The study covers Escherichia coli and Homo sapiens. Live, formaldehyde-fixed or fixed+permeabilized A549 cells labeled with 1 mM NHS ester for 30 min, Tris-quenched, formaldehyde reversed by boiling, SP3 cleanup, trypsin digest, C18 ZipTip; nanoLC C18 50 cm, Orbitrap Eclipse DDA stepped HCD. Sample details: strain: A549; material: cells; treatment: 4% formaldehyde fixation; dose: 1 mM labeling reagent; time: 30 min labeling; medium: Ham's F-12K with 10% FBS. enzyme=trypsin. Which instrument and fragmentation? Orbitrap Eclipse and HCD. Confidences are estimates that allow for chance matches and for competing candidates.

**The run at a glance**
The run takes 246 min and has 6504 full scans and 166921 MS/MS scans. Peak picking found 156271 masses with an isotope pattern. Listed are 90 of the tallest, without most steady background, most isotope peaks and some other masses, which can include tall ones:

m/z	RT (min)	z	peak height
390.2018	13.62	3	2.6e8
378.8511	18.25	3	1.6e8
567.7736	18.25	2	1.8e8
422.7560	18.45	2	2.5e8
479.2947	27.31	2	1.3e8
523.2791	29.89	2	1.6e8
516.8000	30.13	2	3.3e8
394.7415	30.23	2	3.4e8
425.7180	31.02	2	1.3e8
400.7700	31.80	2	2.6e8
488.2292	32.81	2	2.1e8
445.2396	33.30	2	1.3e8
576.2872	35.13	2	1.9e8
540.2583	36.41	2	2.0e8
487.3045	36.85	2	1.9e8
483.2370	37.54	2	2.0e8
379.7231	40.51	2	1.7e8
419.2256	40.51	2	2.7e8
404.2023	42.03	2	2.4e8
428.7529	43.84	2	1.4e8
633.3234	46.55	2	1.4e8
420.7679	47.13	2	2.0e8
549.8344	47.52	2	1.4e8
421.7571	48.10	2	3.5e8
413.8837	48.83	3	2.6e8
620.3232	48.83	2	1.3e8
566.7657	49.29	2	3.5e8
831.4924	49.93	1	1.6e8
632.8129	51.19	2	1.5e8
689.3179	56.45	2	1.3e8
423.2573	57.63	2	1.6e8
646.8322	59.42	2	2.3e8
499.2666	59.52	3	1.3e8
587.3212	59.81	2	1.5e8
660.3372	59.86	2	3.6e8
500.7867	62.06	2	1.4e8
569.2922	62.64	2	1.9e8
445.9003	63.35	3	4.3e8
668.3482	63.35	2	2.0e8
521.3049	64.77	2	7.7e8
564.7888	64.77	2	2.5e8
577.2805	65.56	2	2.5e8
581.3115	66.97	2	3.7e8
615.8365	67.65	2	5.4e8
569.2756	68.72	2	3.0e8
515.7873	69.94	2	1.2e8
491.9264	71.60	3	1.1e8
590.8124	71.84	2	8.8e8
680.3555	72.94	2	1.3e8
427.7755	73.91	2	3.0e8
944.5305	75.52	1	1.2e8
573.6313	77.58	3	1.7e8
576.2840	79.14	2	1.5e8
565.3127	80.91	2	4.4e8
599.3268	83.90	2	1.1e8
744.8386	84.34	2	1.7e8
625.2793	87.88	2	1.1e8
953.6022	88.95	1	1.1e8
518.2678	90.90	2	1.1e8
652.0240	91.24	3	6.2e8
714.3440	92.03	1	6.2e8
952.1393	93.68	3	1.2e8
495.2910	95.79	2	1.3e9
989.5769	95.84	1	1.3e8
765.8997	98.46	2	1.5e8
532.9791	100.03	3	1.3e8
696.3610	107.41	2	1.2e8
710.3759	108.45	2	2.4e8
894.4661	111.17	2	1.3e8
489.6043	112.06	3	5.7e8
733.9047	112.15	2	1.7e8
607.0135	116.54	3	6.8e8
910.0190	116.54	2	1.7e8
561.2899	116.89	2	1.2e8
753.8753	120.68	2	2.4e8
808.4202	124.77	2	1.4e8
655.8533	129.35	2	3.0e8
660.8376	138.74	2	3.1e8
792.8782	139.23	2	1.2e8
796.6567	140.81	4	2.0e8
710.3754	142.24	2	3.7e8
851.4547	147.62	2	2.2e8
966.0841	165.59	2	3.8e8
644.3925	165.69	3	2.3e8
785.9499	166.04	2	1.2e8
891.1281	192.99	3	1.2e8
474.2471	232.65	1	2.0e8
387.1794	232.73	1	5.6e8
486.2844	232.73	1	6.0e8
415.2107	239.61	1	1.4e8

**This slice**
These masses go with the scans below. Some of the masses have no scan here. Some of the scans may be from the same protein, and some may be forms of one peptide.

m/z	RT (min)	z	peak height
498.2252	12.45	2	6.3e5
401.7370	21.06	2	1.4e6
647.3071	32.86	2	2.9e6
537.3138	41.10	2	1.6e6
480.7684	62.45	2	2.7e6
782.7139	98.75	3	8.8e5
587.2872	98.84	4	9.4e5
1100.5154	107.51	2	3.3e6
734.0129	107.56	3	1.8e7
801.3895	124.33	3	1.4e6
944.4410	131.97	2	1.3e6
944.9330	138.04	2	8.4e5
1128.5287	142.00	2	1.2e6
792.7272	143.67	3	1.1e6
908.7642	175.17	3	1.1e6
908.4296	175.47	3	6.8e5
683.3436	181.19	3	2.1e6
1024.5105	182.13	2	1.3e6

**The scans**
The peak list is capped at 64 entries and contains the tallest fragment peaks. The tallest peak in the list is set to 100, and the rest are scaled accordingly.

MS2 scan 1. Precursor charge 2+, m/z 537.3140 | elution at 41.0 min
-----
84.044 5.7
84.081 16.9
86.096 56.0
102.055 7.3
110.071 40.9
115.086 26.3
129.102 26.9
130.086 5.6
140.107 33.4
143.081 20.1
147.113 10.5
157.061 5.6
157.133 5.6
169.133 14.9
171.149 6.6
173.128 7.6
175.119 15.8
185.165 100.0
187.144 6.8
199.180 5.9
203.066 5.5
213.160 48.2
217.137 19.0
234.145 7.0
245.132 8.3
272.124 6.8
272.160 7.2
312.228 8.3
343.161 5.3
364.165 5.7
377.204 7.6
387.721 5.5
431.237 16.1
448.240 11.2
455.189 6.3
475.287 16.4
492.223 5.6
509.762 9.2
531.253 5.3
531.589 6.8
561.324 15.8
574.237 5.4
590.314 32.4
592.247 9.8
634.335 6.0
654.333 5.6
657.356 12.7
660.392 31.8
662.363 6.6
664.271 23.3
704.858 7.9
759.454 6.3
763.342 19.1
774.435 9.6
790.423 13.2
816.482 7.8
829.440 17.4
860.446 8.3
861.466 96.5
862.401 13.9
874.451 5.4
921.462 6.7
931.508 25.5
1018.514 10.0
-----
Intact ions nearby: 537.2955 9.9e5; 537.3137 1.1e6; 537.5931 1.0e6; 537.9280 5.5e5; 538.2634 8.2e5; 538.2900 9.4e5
Top candidate: LVSK[Propionyl]DGK[Propionyl]SK
ID confidence: 90%
Protein: Nucleolin (NCL, P19338)
Ions assigned: K-NH3 immonium (84.081), L/I immonium (86.096), y1-H2O (129.102), y1-NH3 (130.086), y1 (147.113), a2 (185.165), b2 (213.160), y2 (234.145), y6++ (387.721), y7++ (431.237), y4 (475.287), y5 (590.314), y6 (774.435), y7 (861.466)

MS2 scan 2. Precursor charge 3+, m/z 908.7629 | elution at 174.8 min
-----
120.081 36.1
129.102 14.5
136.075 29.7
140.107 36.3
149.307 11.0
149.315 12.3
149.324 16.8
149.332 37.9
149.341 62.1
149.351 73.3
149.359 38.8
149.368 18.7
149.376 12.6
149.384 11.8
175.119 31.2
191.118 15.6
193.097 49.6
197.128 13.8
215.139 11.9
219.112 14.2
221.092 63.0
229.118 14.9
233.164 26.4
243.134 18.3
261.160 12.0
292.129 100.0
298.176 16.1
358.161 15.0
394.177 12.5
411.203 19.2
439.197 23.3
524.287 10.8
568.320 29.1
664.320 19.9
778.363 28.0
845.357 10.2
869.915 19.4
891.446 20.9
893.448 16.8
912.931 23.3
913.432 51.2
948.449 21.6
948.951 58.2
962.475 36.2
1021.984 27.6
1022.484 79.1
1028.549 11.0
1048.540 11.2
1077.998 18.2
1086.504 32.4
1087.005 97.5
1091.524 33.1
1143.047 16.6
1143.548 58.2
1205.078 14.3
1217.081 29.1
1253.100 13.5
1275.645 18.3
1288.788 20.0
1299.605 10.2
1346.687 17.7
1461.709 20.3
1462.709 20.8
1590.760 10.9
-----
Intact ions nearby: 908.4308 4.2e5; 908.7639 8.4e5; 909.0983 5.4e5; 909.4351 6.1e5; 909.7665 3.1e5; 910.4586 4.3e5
Top candidate: GYAFIEFASFEDAK[Carbamidomethyl]EALNSC[Carbamidomethyl]NKR
ID confidence: 65%
Close rivals: GYAFIEFASFED[Carbamidomethyl]AKEALNSC[Carbamidomethyl]NKR (confidence 10%)
Protein: Nucleolin (NCL, P19338), if the peptide is right
Ions assigned (first sequence): F immonium (120.081), Y immonium (136.075), y1 (175.119), internal AF-CO (191.118), a2 (193.097), internal IE-CO (215.139), internal AF (219.112), b2 (221.092), internal FI-CO (233.164), internal IE (243.134), internal FI (261.160), b3 (292.129), a4 (411.203), b4 (439.197), y5 (664.320), y6 (778.363), y14++ (869.915), y7 (891.446), y15++ (913.432), y16++ (948.951), y8 (962.475), b18-H2O++ (1021.984), y17++ (1022.484), y18-H2O++ (1077.998), y18++ (1087.005), y9 (1091.524), y19++ (1143.548), y20++ (1217.081), y12 (1462.709)

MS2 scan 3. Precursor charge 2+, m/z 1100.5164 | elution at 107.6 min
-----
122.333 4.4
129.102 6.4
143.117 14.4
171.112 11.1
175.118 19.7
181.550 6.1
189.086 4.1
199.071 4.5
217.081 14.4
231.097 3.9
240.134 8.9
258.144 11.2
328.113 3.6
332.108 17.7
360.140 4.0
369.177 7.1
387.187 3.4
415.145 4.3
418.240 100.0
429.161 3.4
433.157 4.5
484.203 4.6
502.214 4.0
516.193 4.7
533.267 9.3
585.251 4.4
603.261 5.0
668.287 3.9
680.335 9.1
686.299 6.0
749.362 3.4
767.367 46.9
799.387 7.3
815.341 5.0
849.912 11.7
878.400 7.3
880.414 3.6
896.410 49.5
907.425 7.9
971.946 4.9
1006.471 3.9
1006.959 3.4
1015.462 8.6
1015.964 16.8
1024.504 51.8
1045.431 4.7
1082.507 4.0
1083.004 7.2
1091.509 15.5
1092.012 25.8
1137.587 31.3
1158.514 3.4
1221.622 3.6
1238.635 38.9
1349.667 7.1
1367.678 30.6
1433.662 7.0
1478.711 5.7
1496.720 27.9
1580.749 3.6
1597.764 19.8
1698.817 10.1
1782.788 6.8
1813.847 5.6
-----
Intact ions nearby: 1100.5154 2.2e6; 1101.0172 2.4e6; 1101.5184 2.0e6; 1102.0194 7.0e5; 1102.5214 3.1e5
Top candidate: GLSEDTTEETLKESFDGSVR
ID confidence: 99%
Protein: Nucleolin (NCL, P19338)
Ions assigned: a2 (143.117), b2 (171.112), y1 (175.118), internal SE-CO (189.086), internal SE-H2O (199.071), internal SE (217.081), internal TE (231.097), b3-H2O (240.134), b3 (258.144), internal SED (332.108), internal TEE (360.140), b4-H2O (369.177), b4 (387.187), y4 (418.240), internal SEDT (433.157), b5-H2O (484.203), b5 (502.214), y5 (533.267), b6-H2O (585.251), b6 (603.261), y6 (680.335), b7-H2O (686.299), y7-H2O (749.362), y7 (767.367), y14++ (799.387), b8-H2O (815.341), y15++ (849.912), y8-H2O (878.400), y8 (896.410), y16++ (907.425), y17++ (971.946), y18++ (1015.462), y18++ iso1 (1015.964), y9 (1024.504), b10-H2O (1045.431), parent-H2O++ (1091.509), parent-H2O++ iso1 (1092.012), y10 (1137.587), b11-H2O (1158.514), y11 (1238.635), y12-H2O (1349.667), y12 (1367.678), b13 (1433.662), y13-H2O (1478.711), y13 (1496.720), y14-NH3 (1580.749), y14 (1597.764), y15 (1698.817), b16 (1782.788), y16 (1813.847)

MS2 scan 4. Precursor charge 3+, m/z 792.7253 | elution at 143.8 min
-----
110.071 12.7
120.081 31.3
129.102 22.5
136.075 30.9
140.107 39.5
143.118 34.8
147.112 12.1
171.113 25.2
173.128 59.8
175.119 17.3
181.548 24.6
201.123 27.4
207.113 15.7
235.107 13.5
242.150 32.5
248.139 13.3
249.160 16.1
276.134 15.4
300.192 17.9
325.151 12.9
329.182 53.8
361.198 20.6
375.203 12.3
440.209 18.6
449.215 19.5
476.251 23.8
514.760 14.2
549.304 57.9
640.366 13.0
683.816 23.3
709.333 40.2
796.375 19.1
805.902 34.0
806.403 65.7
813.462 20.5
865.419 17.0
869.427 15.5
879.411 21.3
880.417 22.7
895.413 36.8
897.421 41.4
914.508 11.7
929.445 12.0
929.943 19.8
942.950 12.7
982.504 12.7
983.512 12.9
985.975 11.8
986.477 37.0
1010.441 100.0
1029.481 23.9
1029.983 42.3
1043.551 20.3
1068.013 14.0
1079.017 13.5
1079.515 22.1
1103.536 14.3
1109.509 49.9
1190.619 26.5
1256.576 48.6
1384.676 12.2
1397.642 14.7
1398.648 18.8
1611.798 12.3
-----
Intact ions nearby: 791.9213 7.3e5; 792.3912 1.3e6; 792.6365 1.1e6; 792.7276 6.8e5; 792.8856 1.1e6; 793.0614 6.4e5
Top candidate: GIAYIEFK[Carbamidomethyl]TEADAEKTFEEK
ID confidence: 35%
Protein: Nucleolin (NCL, P19338), if the peptide is right
Ions assigned: F immonium (120.081), y1-H2O (129.102), Y immonium (136.075), a2 (143.118), y1 (147.112), b2 (171.113), b3 (242.150), y14++ (865.419), y15++ (929.943), b17++ (986.477), y17++ (1068.013), y18++ (1103.536), y12 (1397.642), y12 iso1 (1398.648)

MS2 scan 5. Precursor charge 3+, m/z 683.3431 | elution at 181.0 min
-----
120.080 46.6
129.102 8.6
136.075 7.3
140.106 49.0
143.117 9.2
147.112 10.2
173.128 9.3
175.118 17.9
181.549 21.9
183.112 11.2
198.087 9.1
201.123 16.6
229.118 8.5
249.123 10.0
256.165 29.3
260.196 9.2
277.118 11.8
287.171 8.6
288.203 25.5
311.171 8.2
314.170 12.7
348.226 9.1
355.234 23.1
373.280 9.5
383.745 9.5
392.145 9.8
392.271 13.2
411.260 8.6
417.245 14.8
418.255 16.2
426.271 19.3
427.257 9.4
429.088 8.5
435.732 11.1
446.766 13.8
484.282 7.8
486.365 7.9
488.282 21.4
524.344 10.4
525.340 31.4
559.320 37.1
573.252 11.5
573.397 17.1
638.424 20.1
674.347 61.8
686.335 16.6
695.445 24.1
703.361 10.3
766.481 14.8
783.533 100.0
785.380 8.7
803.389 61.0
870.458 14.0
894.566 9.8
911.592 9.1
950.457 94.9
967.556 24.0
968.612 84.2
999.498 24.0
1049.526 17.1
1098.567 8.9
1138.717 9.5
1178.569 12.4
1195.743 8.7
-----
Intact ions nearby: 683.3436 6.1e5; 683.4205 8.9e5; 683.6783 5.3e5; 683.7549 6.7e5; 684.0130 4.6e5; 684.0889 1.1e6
Top candidate: VTQDELK[Propionyl]EVFEDAAEIR
ID confidence: 90%
Protein: Nucleolin (NCL, P19338)
Ions assigned: F immonium (120.080), a2 (173.128), y1 (175.118), b2-H2O (183.112), b2 (201.123), internal EV (229.118), internal FE-CO (249.123), internal FE (277.118), y2 (288.203), b3-H2O (311.171), internal K[Propionyl]E (314.170), internal FED (392.145), y3 (417.245), internal ELK[Propionyl] (427.257), b7++ (435.732), y4 (488.282), y5 (559.320), b5 (573.252), y6 (674.347), b6 (686.335), y7-H2O (785.380), y7 (803.389), b7 (870.458), y8 (950.457), b8 (999.498), y9 (1049.526), b9 (1098.567), y10 (1178.569)

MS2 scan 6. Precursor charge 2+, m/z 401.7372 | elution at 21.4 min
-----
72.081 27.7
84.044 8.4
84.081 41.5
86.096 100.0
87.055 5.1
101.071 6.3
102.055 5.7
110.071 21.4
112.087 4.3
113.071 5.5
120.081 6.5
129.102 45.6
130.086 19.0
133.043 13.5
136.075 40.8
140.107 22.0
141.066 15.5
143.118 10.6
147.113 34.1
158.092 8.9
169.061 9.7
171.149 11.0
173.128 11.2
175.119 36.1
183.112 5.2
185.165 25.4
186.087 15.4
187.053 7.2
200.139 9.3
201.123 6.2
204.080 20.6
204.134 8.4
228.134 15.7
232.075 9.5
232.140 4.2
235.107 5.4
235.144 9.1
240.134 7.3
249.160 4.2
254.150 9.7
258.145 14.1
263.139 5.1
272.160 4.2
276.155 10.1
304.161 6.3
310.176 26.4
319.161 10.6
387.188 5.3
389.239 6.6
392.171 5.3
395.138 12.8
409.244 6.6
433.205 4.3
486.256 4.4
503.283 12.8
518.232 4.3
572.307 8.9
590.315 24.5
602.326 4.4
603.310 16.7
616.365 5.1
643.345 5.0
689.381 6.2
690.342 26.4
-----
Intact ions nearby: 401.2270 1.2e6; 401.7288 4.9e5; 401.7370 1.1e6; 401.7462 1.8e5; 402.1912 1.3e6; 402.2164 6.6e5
Relative to scan 1, the neutral mass is about 271.15 Da lighter. Shared peaks include scan 1's y1. Moved by the same mass: that scan's y4 to 204.134 (y2 here), y5 to 319.161 (y3 here), y6 to 503.283 (y4 here), y7 to 590.315 (y5 here).
Top candidate: LVSK[Propionyl]DGK
ID confidence: 90%
Protein: Nucleolin (NCL, P19338)
Ions assigned: V immonium (72.081), K-NH3 immonium (84.081), L/I immonium (86.096), y1-H2O (129.102), y1-NH3 (130.086), y1 (147.113), a2 (185.165), y2 (204.134), y3 (319.161), internal SK[Propionyl]D (387.188), y4-NH3 (486.256), y4 (503.283), y5-H2O (572.307), y5 (590.315), y6 (689.381)

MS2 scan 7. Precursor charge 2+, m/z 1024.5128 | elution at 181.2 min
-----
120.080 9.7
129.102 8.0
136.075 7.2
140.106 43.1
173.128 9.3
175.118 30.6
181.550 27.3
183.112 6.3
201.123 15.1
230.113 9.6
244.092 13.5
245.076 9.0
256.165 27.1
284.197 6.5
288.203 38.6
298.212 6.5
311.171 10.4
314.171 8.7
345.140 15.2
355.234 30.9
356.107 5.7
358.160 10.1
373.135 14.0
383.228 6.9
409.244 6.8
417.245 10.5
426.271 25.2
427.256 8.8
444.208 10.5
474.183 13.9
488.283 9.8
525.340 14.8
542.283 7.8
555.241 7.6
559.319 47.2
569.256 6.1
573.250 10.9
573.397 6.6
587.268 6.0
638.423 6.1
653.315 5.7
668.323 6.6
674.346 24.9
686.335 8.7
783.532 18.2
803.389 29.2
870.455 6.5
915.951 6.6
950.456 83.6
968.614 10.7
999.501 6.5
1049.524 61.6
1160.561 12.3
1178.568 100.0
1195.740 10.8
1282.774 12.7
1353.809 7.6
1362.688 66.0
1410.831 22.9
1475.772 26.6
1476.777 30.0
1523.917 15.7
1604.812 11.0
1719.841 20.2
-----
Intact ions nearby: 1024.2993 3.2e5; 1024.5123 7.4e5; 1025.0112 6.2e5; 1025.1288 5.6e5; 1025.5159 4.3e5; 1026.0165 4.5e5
Same neutral mass as scan 5, at another charge and at about the same time. Shared peaks include scan 5's y3, y4, y5, y6, y7, y8, y9 and y10.
Top candidate: VTQDELK[Propionyl]EVFEDAAEIR
ID confidence: 90%
Protein: Nucleolin (NCL, P19338)
Ions assigned: F immonium (120.080), a2 (173.128), y1 (175.118), b2-H2O (183.112), b2 (201.123), internal TQ (230.113), internal QD (244.092), internal DE (245.076), y2 (288.203), internal LK[Propionyl] (298.212), b3-H2O (311.171), internal K[Propionyl]E (314.171), internal TQD (345.140), internal DEL (358.160), internal QDE (373.135), internal ELK[Propionyl]-H2O (409.244), y3 (417.245), internal ELK[Propionyl] (427.256), b4 (444.208), internal TQDE (474.183), y4 (488.283), internal DELK[Propionyl] (542.283), b5-H2O (555.241), y5 (559.319), b5 (573.250), b6-H2O (668.323), y6 (674.346), b6 (686.335), y7 (803.389), b7 (870.455), y8 (950.456), b8 (999.501), y9 (1049.524), y10-H2O (1160.561), y10 (1178.568), y11 (1362.688), y12 (1475.772), y12 iso1 (1476.777), y13 (1604.812), y14 (1719.841)

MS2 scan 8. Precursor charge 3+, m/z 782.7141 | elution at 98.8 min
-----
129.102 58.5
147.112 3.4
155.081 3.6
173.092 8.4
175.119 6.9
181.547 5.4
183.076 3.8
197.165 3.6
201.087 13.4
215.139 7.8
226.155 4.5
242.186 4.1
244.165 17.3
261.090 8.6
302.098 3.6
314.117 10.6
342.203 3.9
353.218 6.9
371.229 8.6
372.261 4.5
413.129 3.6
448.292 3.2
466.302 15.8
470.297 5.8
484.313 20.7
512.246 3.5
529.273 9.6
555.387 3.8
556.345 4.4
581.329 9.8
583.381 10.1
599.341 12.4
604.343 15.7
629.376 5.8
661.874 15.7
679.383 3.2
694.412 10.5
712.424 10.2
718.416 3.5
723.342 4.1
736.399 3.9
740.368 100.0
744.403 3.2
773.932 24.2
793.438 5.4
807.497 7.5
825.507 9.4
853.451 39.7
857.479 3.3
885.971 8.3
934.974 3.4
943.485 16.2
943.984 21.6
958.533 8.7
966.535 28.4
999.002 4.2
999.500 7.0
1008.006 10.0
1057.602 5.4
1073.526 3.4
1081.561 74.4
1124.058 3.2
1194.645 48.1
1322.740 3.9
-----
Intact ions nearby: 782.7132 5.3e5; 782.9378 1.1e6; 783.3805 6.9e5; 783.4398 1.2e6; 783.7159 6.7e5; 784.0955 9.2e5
Top candidate: EAMEDGEIDGNKVTLDWAKPK
ID confidence: 99%
Protein: Nucleolin (NCL, P19338)
Ions assigned: y1-H2O (129.102), y1 (147.112), a2 (173.092), b2-H2O (183.076), b2 (201.087), y2-H2O (226.155), y2 (244.165), b3-H2O (314.117), y3 (372.261), y5 (629.376), y13++ (736.399), y6 (744.403), y7 (857.479), y16++ (885.971), y17-NH3++ (934.974), y17++ (943.485), y17++ iso1 (943.984), y8 (958.533), y18-H2O++ (999.002), y18-NH3++ (999.500), y18++ (1008.006), y9 (1057.602), y19++ (1073.526)
Likely also present: ELKIDIIPNPQER [z=2] - y1 (175.119), b3 (371.229), b4 (484.313), y4 (529.273), b5 (599.341), b6 (712.424), y6 (740.368), b7 (825.507), y7 (853.451), y8 (966.535), y9 (1081.561), y10 (1194.645), y11 (1322.740)

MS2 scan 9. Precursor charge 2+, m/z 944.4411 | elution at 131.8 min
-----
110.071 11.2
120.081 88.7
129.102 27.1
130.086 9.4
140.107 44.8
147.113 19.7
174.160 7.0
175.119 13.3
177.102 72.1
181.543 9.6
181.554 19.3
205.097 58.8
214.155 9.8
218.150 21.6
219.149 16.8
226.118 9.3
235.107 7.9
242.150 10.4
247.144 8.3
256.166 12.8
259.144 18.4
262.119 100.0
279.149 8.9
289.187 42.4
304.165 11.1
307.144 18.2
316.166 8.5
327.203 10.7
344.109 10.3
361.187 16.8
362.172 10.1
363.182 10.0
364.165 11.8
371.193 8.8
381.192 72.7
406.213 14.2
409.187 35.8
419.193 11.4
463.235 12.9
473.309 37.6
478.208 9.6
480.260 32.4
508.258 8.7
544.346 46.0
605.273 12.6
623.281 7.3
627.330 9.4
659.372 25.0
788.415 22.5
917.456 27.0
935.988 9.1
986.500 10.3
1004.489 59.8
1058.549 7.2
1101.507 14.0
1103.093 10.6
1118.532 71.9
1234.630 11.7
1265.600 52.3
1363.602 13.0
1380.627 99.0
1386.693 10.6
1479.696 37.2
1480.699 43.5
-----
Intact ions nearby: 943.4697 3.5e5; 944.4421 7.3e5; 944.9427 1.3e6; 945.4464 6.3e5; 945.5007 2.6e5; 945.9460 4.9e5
Top candidate: GFGFVDFNSEEDAK[Propionyl]AAK
ID confidence: 90%
Protein: Nucleolin (NCL, P19338)
Ions assigned: F immonium (120.081), y1-H2O (129.102), y1-NH3 (130.086), y1 (147.113), a2 (177.102), b2 (205.097), y2 (218.150), internal FV-CO (219.149), internal FV (247.144), internal AK[Propionyl] (256.166), b3 (262.119), y3 (289.187), internal GFV (304.165), internal AK[Propionyl]A (327.203), internal FVD (362.172), internal DAK[Propionyl] (371.193), a4 (381.192), b4 (409.187), internal GFVD (419.193), y4 (473.309), a5 (480.260), b5 (508.258), y5 (544.346), b6-H2O (605.273), b6 (623.281), y6 (659.372), y7 (788.415), y8 (917.456), y9 (1004.489), y10-NH3 (1101.507), y10 (1118.532), y11 (1265.600), y12-NH3 (1363.602), y12 (1380.627), y13 (1479.696), y13 iso1 (1480.699)

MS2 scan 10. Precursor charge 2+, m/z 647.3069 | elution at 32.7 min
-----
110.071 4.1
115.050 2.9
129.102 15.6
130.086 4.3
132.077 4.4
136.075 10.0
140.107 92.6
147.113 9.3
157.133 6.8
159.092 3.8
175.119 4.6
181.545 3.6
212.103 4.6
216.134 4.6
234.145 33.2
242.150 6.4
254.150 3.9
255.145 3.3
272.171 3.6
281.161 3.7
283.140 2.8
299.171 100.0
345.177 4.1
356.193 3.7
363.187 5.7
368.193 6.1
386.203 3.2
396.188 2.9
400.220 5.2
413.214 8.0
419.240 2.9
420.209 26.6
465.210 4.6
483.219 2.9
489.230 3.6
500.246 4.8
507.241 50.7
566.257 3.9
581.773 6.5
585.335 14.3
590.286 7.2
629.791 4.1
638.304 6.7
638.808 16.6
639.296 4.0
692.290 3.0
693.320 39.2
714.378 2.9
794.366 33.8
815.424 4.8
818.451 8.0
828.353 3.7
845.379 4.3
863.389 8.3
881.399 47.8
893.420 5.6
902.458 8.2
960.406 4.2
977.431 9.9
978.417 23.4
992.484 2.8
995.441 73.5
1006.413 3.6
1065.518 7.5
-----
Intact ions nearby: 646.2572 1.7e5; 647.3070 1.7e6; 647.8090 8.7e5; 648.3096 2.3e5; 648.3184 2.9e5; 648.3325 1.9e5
Top candidate: GGK[Propionyl]NSTWSGESK
ID confidence: 90%
Protein: Nucleolin (NCL, P19338)
Ions assigned: b2 (115.050), y1-H2O (129.102), y1-NH3 (130.086), y1 (147.113), W immonium (159.092), y2-H2O (216.134), y2 (234.145), internal GK[Propionyl] (242.150), b3-H2O (281.161), b3 (299.171), y3-H2O (345.177), internal GK[Propionyl]N (356.193), y3 (363.187), internal K[Propionyl]NS-H2O (368.193), internal K[Propionyl]NS (386.203), b4-NH3 (396.188), b4 (413.214), y4 (420.209), b5-NH3 (483.219), y5-H2O (489.230), b5 (500.246), y5 (507.241), y10-NH3++ (581.773), y10++ (590.286), parent-H2O++ (638.304), y6 (693.320), y7 (794.366), y8-H2O (863.389), y8 (881.399), y9-H2O (977.431), y9-NH3 (978.417), y9 (995.441)

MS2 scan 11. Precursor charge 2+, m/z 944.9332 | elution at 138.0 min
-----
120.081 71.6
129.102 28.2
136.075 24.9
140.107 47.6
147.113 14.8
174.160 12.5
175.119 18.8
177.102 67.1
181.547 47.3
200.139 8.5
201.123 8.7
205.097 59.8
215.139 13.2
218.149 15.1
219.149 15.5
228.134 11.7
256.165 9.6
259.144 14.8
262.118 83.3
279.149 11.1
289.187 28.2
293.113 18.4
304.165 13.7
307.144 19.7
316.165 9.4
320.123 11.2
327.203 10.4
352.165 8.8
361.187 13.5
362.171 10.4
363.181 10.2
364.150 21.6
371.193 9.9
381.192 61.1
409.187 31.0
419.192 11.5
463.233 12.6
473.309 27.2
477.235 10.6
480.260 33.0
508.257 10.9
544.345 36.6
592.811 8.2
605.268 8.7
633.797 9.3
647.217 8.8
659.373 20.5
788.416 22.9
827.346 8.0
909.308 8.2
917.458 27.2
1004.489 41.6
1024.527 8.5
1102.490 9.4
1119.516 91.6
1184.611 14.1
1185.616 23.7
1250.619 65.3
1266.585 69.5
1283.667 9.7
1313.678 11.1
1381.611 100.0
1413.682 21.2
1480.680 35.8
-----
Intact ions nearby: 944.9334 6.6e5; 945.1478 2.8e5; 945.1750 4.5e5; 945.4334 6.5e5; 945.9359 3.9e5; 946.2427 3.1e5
Relative to scan 9, this peptide measures about 0.98 Da heavier. The peaks in common include scan 9's y2, y3, y4, y5, y6, y7, y8 and y9. Moved by the same mass: scan 9's y10 to 1119.516, y11 to 1266.585, y12 to 1381.611, y13 to 1480.680.
Top candidate: GFGFVDFN[Deamidated]SEEDAK[Propionyl]AAK
ID confidence: 90%
Protein: Nucleolin (NCL, P19338)
Ions assigned: F immonium (120.081), y1-H2O (129.102), y1 (147.113), a2 (177.102), y2-H2O (200.139), y2-NH3 (201.123), b2 (205.097), y2 (218.149), internal AK[Propionyl] (256.165), b3 (262.118), y3 (289.187), internal GFV (304.165), internal AK[Propionyl]A (327.203), internal FGF (352.165), internal FVD (362.171), internal DAK[Propionyl] (371.193), a4 (381.192), b4 (409.187), internal GFVD (419.192), y4 (473.309), a5 (480.260), b5 (508.257), y5 (544.345), b6-H2O (605.268), y11++ (633.797), y6 (659.373), y7 (788.416), y8 (917.458), y9 (1004.489), y10-NH3 (1102.490), y10 (1119.516), y11 (1266.585), y12 (1381.611), y13 (1480.680)

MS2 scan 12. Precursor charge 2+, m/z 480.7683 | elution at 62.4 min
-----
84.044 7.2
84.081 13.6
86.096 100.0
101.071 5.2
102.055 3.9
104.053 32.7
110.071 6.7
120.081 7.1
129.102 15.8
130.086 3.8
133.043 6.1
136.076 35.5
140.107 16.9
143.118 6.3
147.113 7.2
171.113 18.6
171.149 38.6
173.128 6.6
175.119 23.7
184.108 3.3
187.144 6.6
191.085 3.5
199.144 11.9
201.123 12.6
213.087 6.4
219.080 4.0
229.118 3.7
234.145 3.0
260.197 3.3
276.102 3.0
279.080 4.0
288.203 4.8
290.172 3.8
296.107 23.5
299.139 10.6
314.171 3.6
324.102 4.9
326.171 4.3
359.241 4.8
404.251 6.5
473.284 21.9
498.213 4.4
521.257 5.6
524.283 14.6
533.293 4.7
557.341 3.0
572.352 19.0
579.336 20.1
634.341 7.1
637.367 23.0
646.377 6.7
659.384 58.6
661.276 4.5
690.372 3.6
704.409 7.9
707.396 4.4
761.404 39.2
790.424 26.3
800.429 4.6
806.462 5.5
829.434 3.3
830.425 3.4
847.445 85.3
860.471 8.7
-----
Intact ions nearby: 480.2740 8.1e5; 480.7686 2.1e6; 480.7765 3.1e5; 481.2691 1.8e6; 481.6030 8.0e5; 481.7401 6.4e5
Top candidate: IGMSVNAIR
ID confidence: 99%
Protein: Transcription elongation factor A protein 1 (TCEA1, P23193)
Ions assigned: L/I immonium (86.096), M immonium (104.053), a2 (143.118), b2 (171.113), y1 (175.119), internal MS-CO (191.085), internal MS (219.080), internal GMS (276.102), y2 (288.203), y3 (359.241), y4 (473.284), y5 (572.352), y6 (659.384), y7 (790.424), y8-H2O (829.434), y8-NH3 (830.425), y8 (847.445)
Likely also present: VVDLEGSLK [z=2] - y1 (147.113), b2 (199.144), y2 (260.197), b3 (314.171), y4 (404.251), y5 (533.293), y6 (646.377), y7 (761.404), y8 (860.471)

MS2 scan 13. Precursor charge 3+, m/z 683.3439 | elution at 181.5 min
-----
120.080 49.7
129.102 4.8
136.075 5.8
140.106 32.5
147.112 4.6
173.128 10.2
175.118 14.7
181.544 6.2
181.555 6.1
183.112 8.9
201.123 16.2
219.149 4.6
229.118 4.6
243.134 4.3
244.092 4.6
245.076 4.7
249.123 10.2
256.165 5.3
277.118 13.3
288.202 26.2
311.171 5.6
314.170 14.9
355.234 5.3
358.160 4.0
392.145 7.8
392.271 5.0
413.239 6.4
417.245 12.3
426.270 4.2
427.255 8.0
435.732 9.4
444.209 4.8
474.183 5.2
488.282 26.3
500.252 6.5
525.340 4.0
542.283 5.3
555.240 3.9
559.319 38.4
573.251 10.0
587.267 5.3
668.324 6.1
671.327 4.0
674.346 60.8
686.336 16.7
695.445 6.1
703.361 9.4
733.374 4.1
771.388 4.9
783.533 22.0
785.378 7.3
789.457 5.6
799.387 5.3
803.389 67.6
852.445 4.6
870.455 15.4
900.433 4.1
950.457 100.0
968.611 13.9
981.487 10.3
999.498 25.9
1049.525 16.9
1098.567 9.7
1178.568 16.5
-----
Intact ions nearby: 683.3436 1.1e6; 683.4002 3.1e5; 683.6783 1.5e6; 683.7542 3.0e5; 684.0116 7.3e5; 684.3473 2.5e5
Same neutral mass as scan 7, at another charge and at about the same time. Recurring here: that scan's y3, y4, y5, y6, y7, y8, y9 and y10.
Top candidate: VTQDELK[Propionyl]EVFEDAAEIR
ID confidence: 90%
Protein: Nucleolin (NCL, P19338)
Ions assigned: F immonium (120.080), a2 (173.128), y1 (175.118), b2-H2O (183.112), b2 (201.123), internal EV (229.118), internal EL (243.134), internal QD (244.092), internal DE (245.076), internal FE-CO (249.123), internal FE (277.118), y2 (288.202), b3-H2O (311.171), internal K[Propionyl]E (314.170), internal DEL (358.160), internal FED (392.145), internal K[Propionyl]EV (413.239), y3 (417.245), internal ELK[Propionyl] (427.255), b7++ (435.732), b4 (444.209), internal TQDE (474.183), y4 (488.282), b8++ (500.252), internal DELK[Propionyl] (542.283), b5-H2O (555.240), y5 (559.319), b5 (573.251), b6-H2O (668.324), y6 (674.346), b6 (686.336), y7-H2O (785.378), y7 (803.389), b7-H2O (852.445), b7 (870.455), y8 (950.457), b8-H2O (981.487), b8 (999.498), y9 (1049.525), b9 (1098.567), y10 (1178.568)

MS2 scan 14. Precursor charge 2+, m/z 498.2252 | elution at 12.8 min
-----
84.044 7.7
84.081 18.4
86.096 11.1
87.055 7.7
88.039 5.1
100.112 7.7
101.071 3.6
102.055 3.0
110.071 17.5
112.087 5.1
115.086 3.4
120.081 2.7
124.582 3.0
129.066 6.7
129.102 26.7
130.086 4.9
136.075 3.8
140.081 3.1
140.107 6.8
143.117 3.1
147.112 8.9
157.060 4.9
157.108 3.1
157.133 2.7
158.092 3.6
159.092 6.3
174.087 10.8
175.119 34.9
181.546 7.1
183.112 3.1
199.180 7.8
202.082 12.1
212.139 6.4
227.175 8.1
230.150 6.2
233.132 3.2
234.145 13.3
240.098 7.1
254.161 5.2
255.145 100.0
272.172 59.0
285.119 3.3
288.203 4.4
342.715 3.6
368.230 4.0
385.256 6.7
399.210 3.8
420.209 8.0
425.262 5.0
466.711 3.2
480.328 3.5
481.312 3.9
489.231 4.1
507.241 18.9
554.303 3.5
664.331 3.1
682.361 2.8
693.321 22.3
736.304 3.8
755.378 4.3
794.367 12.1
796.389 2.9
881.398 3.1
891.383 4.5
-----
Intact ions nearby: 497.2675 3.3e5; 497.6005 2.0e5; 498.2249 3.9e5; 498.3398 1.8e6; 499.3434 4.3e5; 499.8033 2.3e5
Relative to scan 10, the neutral mass is about 298.16 Da lighter. The peaks in common include that scan's y1, y2, y4, y5, y6, y7 and y8. Shifted by that mass: that scan's b5 to 202.082 (b2 here).
Top candidate: NSTWSGESK
ID confidence: 99%
Protein: Nucleolin (NCL, P19338)
Ions assigned: E-H2O immonium (84.044), K-NH3 immonium (84.081), a1 (87.055), E immonium (102.055), y1-H2O (129.102), y1-NH3 (130.086), y1 (147.112), W immonium (159.092), a2 (174.087), b2 (202.082), y2 (234.145), b3-H2O (285.119), y4 (420.209), y5-H2O (489.231), y5 (507.241), y6 (693.321), y7 (794.367), y8 (881.398)

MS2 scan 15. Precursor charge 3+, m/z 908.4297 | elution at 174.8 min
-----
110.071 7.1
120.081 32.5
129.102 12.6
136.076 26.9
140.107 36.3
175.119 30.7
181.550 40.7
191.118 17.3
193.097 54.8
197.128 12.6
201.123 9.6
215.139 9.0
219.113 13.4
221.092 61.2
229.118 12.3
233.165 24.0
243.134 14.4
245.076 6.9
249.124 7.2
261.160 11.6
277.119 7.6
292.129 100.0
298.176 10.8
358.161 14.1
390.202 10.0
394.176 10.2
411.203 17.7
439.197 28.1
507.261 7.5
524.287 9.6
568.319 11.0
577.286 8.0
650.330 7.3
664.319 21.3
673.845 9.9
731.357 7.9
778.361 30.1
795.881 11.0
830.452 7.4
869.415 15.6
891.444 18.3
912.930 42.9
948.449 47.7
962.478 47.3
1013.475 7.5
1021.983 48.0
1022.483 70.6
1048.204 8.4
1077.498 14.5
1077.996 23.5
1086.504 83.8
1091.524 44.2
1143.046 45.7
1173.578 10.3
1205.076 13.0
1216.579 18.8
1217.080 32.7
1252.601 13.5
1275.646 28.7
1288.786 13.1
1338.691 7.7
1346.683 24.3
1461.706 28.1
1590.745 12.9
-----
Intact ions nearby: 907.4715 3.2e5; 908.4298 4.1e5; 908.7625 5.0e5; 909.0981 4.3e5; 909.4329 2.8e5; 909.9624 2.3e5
Top candidate: GYAFIEFASFEDAK[Propionyl]EALNSC[Carbamidomethyl]NKR
ID confidence: 90%
Protein: Nucleolin (NCL, P19338)
Ions assigned: F immonium (120.081), Y immonium (136.076), y1 (175.119), internal AF-CO (191.118), a2 (193.097), internal IE-CO (215.139), internal AF (219.113), b2 (221.092), internal FI-CO (233.165), internal IE (243.134), internal ED (245.076), internal EF-CO (249.124), internal FI (261.160), internal EF (277.119), b3 (292.129), internal FIE (390.202), a4 (411.203), b4 (439.197), y4 (577.286), y5 (664.319), y11++ (673.845), y12++ (731.357), y6 (778.361), y13++ (795.881), y14++ (869.415), y7 (891.444), y15++ (912.930), y16++ (948.449), y8 (962.478), y17-NH3++ (1013.475), y17++ (1021.983), y17++ iso1 (1022.483), y18-H2O++ (1077.498), y18-NH3++ (1077.996), y18++ (1086.504), y9 (1091.524), y19++ (1143.046), y20++ (1216.579), y20++ iso1 (1217.080), y10 (1275.646), y11 (1346.683), y12 (1461.706), y13 (1590.745)

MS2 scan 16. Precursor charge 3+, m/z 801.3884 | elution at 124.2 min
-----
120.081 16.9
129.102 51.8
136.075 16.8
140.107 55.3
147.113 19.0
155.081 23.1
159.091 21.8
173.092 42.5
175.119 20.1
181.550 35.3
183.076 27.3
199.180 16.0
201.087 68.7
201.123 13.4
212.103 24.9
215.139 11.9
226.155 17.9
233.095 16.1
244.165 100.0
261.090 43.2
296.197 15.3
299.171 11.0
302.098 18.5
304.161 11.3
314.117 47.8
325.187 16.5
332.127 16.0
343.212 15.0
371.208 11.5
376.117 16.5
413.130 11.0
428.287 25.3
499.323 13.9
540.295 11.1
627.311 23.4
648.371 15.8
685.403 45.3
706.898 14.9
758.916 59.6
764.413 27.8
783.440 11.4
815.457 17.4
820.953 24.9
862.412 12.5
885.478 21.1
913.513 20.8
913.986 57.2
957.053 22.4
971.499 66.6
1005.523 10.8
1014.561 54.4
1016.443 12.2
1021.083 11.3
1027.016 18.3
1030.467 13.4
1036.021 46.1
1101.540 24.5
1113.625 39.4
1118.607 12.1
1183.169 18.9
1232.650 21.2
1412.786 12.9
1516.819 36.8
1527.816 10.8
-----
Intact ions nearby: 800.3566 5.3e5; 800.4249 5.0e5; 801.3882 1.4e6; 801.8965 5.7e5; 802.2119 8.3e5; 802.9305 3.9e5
Against scan 8, this peptide measures about 56.02 Da heavier. Recurring here: that scan's b2, y1 and y2. Moved by the same mass: scan 8's y3 to 428.287, y5 to 685.403, y7 to 913.513, y8 to 1014.561, y9 to 1113.625.
Top candidate: EAMEDGEIDGNKVTLDWAK[Propionyl]PK
ID confidence: 90%
Protein: Nucleolin (NCL, P19338)
Ions assigned: y1-H2O (129.102), y1 (147.113), W immonium (159.091), a2 (173.092), b2-H2O (183.076), b2 (201.087), internal VT (201.123), internal TL (215.139), y2-H2O (226.155), internal ME-CO (233.095), y2 (244.165), internal ME (261.090), internal EDG (302.098), b3-H2O (314.117), b3 (332.127), internal MED (376.117), y3 (428.287), y4 (499.323), y5 (685.403), y12++ (706.898), y13++ (764.413), y14++ (820.953), y15++ (885.478), y7 (913.513), y16++ (913.986), y17++ (971.499), y8 (1014.561), y18-H2O++ (1027.016), y18++ (1036.021), y19++ (1101.540), y9 (1113.625), y12 (1412.786), y13 (1527.816)

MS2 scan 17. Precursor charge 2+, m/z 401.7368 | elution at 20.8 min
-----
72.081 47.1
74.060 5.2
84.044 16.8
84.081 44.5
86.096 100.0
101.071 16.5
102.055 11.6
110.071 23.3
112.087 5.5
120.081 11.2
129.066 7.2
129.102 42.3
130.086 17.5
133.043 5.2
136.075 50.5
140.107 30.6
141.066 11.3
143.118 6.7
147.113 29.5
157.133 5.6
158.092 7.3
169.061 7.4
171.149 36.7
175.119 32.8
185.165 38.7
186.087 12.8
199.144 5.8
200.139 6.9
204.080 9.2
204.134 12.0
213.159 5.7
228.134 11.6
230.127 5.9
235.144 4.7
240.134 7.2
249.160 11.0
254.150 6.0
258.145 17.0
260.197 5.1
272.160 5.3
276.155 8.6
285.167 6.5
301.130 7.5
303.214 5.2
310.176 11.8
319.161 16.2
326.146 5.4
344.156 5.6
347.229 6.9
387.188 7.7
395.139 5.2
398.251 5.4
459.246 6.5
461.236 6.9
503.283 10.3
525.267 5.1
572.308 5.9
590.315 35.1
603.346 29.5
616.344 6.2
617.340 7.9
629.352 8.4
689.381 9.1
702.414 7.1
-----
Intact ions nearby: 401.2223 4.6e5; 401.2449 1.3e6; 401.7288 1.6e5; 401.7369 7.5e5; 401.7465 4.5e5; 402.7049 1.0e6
Same precursor as scan 6. Shared peaks include that scan's y1, y2, y3, y4, y5 and y6.
Top candidate: LVSK[Propionyl]DGK
ID confidence: 90%
Protein: Nucleolin (NCL, P19338)
Ions assigned: V immonium (72.081), K-NH3 immonium (84.081), L/I immonium (86.096), y1-H2O (129.102), y1-NH3 (130.086), y1 (147.113), a2 (185.165), y2 (204.134), b2 (213.159), y3 (319.161), internal SK[Propionyl]D (387.188), y4 (503.283), y5-H2O (572.308), y5 (590.315), y6 (689.381)

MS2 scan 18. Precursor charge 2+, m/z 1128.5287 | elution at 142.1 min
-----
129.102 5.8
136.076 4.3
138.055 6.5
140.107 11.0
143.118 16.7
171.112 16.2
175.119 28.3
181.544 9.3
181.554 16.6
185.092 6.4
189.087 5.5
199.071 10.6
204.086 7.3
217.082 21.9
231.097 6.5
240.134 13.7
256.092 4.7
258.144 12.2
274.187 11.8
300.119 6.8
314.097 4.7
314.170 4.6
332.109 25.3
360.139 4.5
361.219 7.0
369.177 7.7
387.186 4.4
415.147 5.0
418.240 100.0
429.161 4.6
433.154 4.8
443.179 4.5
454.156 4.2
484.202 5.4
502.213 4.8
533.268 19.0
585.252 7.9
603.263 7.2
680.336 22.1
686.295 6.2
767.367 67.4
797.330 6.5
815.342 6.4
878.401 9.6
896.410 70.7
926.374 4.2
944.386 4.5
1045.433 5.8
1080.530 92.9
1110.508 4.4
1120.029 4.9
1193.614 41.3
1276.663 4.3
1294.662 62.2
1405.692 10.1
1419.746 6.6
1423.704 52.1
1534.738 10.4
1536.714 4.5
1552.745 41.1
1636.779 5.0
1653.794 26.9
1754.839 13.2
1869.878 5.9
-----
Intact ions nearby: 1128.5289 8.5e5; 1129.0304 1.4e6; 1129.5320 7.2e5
Against scan 3, the neutral mass is about 56.02 Da heavier. Recurring here: scan 3's b5, b6, y1, y4, y5, y6, y7 and y8. Shifted by that mass: scan 3's y9 to 1080.530, y10 to 1193.614, y11 to 1294.662, y12 to 1423.704, y13 to 1552.745.
Top candidate: GLSEDTTEETLK[Propionyl]ESFDGSVR
ID confidence: 90%
Protein: Nucleolin (NCL, P19338)
Ions assigned: a2 (143.118), b2 (171.112), y1 (175.119), internal SE-CO (189.087), internal SE-H2O (199.071), internal SE (217.082), internal TE (231.097), b3-H2O (240.134), b3 (258.144), y2 (274.187), internal SED-H2O (314.097), internal K[Propionyl]E (314.170), internal SED (332.109), internal TEE (360.139), y3 (361.219), b4-H2O (369.177), b4 (387.186), y4 (418.240), internal SEDT (433.154), b5-H2O (484.202), b5 (502.213), y5 (533.268), b6-H2O (585.252), b6 (603.263), y6 (680.336), b7-H2O (686.295), y7 (767.367), b8-H2O (815.342), y8-H2O (878.401), y8 (896.410), b9-H2O (944.386), b10-H2O (1045.433), y9 (1080.530), y10 (1193.614), y11-H2O (1276.663), y11 (1294.662), y12-H2O (1405.692), y12 (1423.704), y13-H2O (1534.738), y13 (1552.745), y14-NH3 (1636.779), y14 (1653.794), y15 (1754.839), y16 (1869.878)

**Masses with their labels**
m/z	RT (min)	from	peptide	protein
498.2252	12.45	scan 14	NSTWSGESK	NCL
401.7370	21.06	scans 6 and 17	LVSK[Propionyl]DGK	NCL
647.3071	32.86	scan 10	GGK[Propionyl]NSTWSGESK	NCL
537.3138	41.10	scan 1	LVSK[Propionyl]DGK[Propionyl]SK	NCL
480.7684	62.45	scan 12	IGMSVNAIR	TCEA1
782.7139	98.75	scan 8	EAMEDGEIDGNKVTLDWAKPK	NCL
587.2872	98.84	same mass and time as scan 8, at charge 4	EAMEDGEIDGNKVTLDWAKPK	NCL
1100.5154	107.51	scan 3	GLSEDTTEETLKESFDGSVR	NCL
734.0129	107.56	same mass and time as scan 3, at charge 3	GLSEDTTEETLKESFDGSVR	NCL
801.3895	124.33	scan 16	EAMEDGEIDGNKVTLDWAK[Propionyl]PK	NCL
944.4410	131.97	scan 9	GFGFVDFNSEEDAK[Propionyl]AAK	NCL
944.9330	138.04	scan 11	GFGFVDFN[Deamidated]SEEDAK[Propionyl]AAK	NCL
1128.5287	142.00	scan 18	GLSEDTTEETLK[Propionyl]ESFDGSVR	NCL
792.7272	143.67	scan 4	GIAYIEFK[Carbamidomethyl]TEADAEKTFEEK (only a guess)	NCL, if the peptide is right
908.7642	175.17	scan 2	GYAFIEFASFEDAK[Carbamidomethyl]EALNSC[Carbamidomethyl]NKR (uncertain)	NCL, if the peptide is right
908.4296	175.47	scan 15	GYAFIEFASFEDAK[Propionyl]EALNSC[Carbamidomethyl]NKR	NCL
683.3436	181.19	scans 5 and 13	VTQDELK[Propionyl]EVFEDAAEIR	NCL
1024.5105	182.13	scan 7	VTQDELK[Propionyl]EVFEDAAEIR	NCL

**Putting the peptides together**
- Scans 1, 3, 5, 6, 7, 8, 9, 10, 11, 13, 14, 15, 16, 17 and 18: 9 peptides of Nucleolin (NCL, P19338). These scans cover residues 404-429, 475-486, 524-546, 578-597 and 611-648 of its 710 residues. Scans 2 and 4 may belong here too.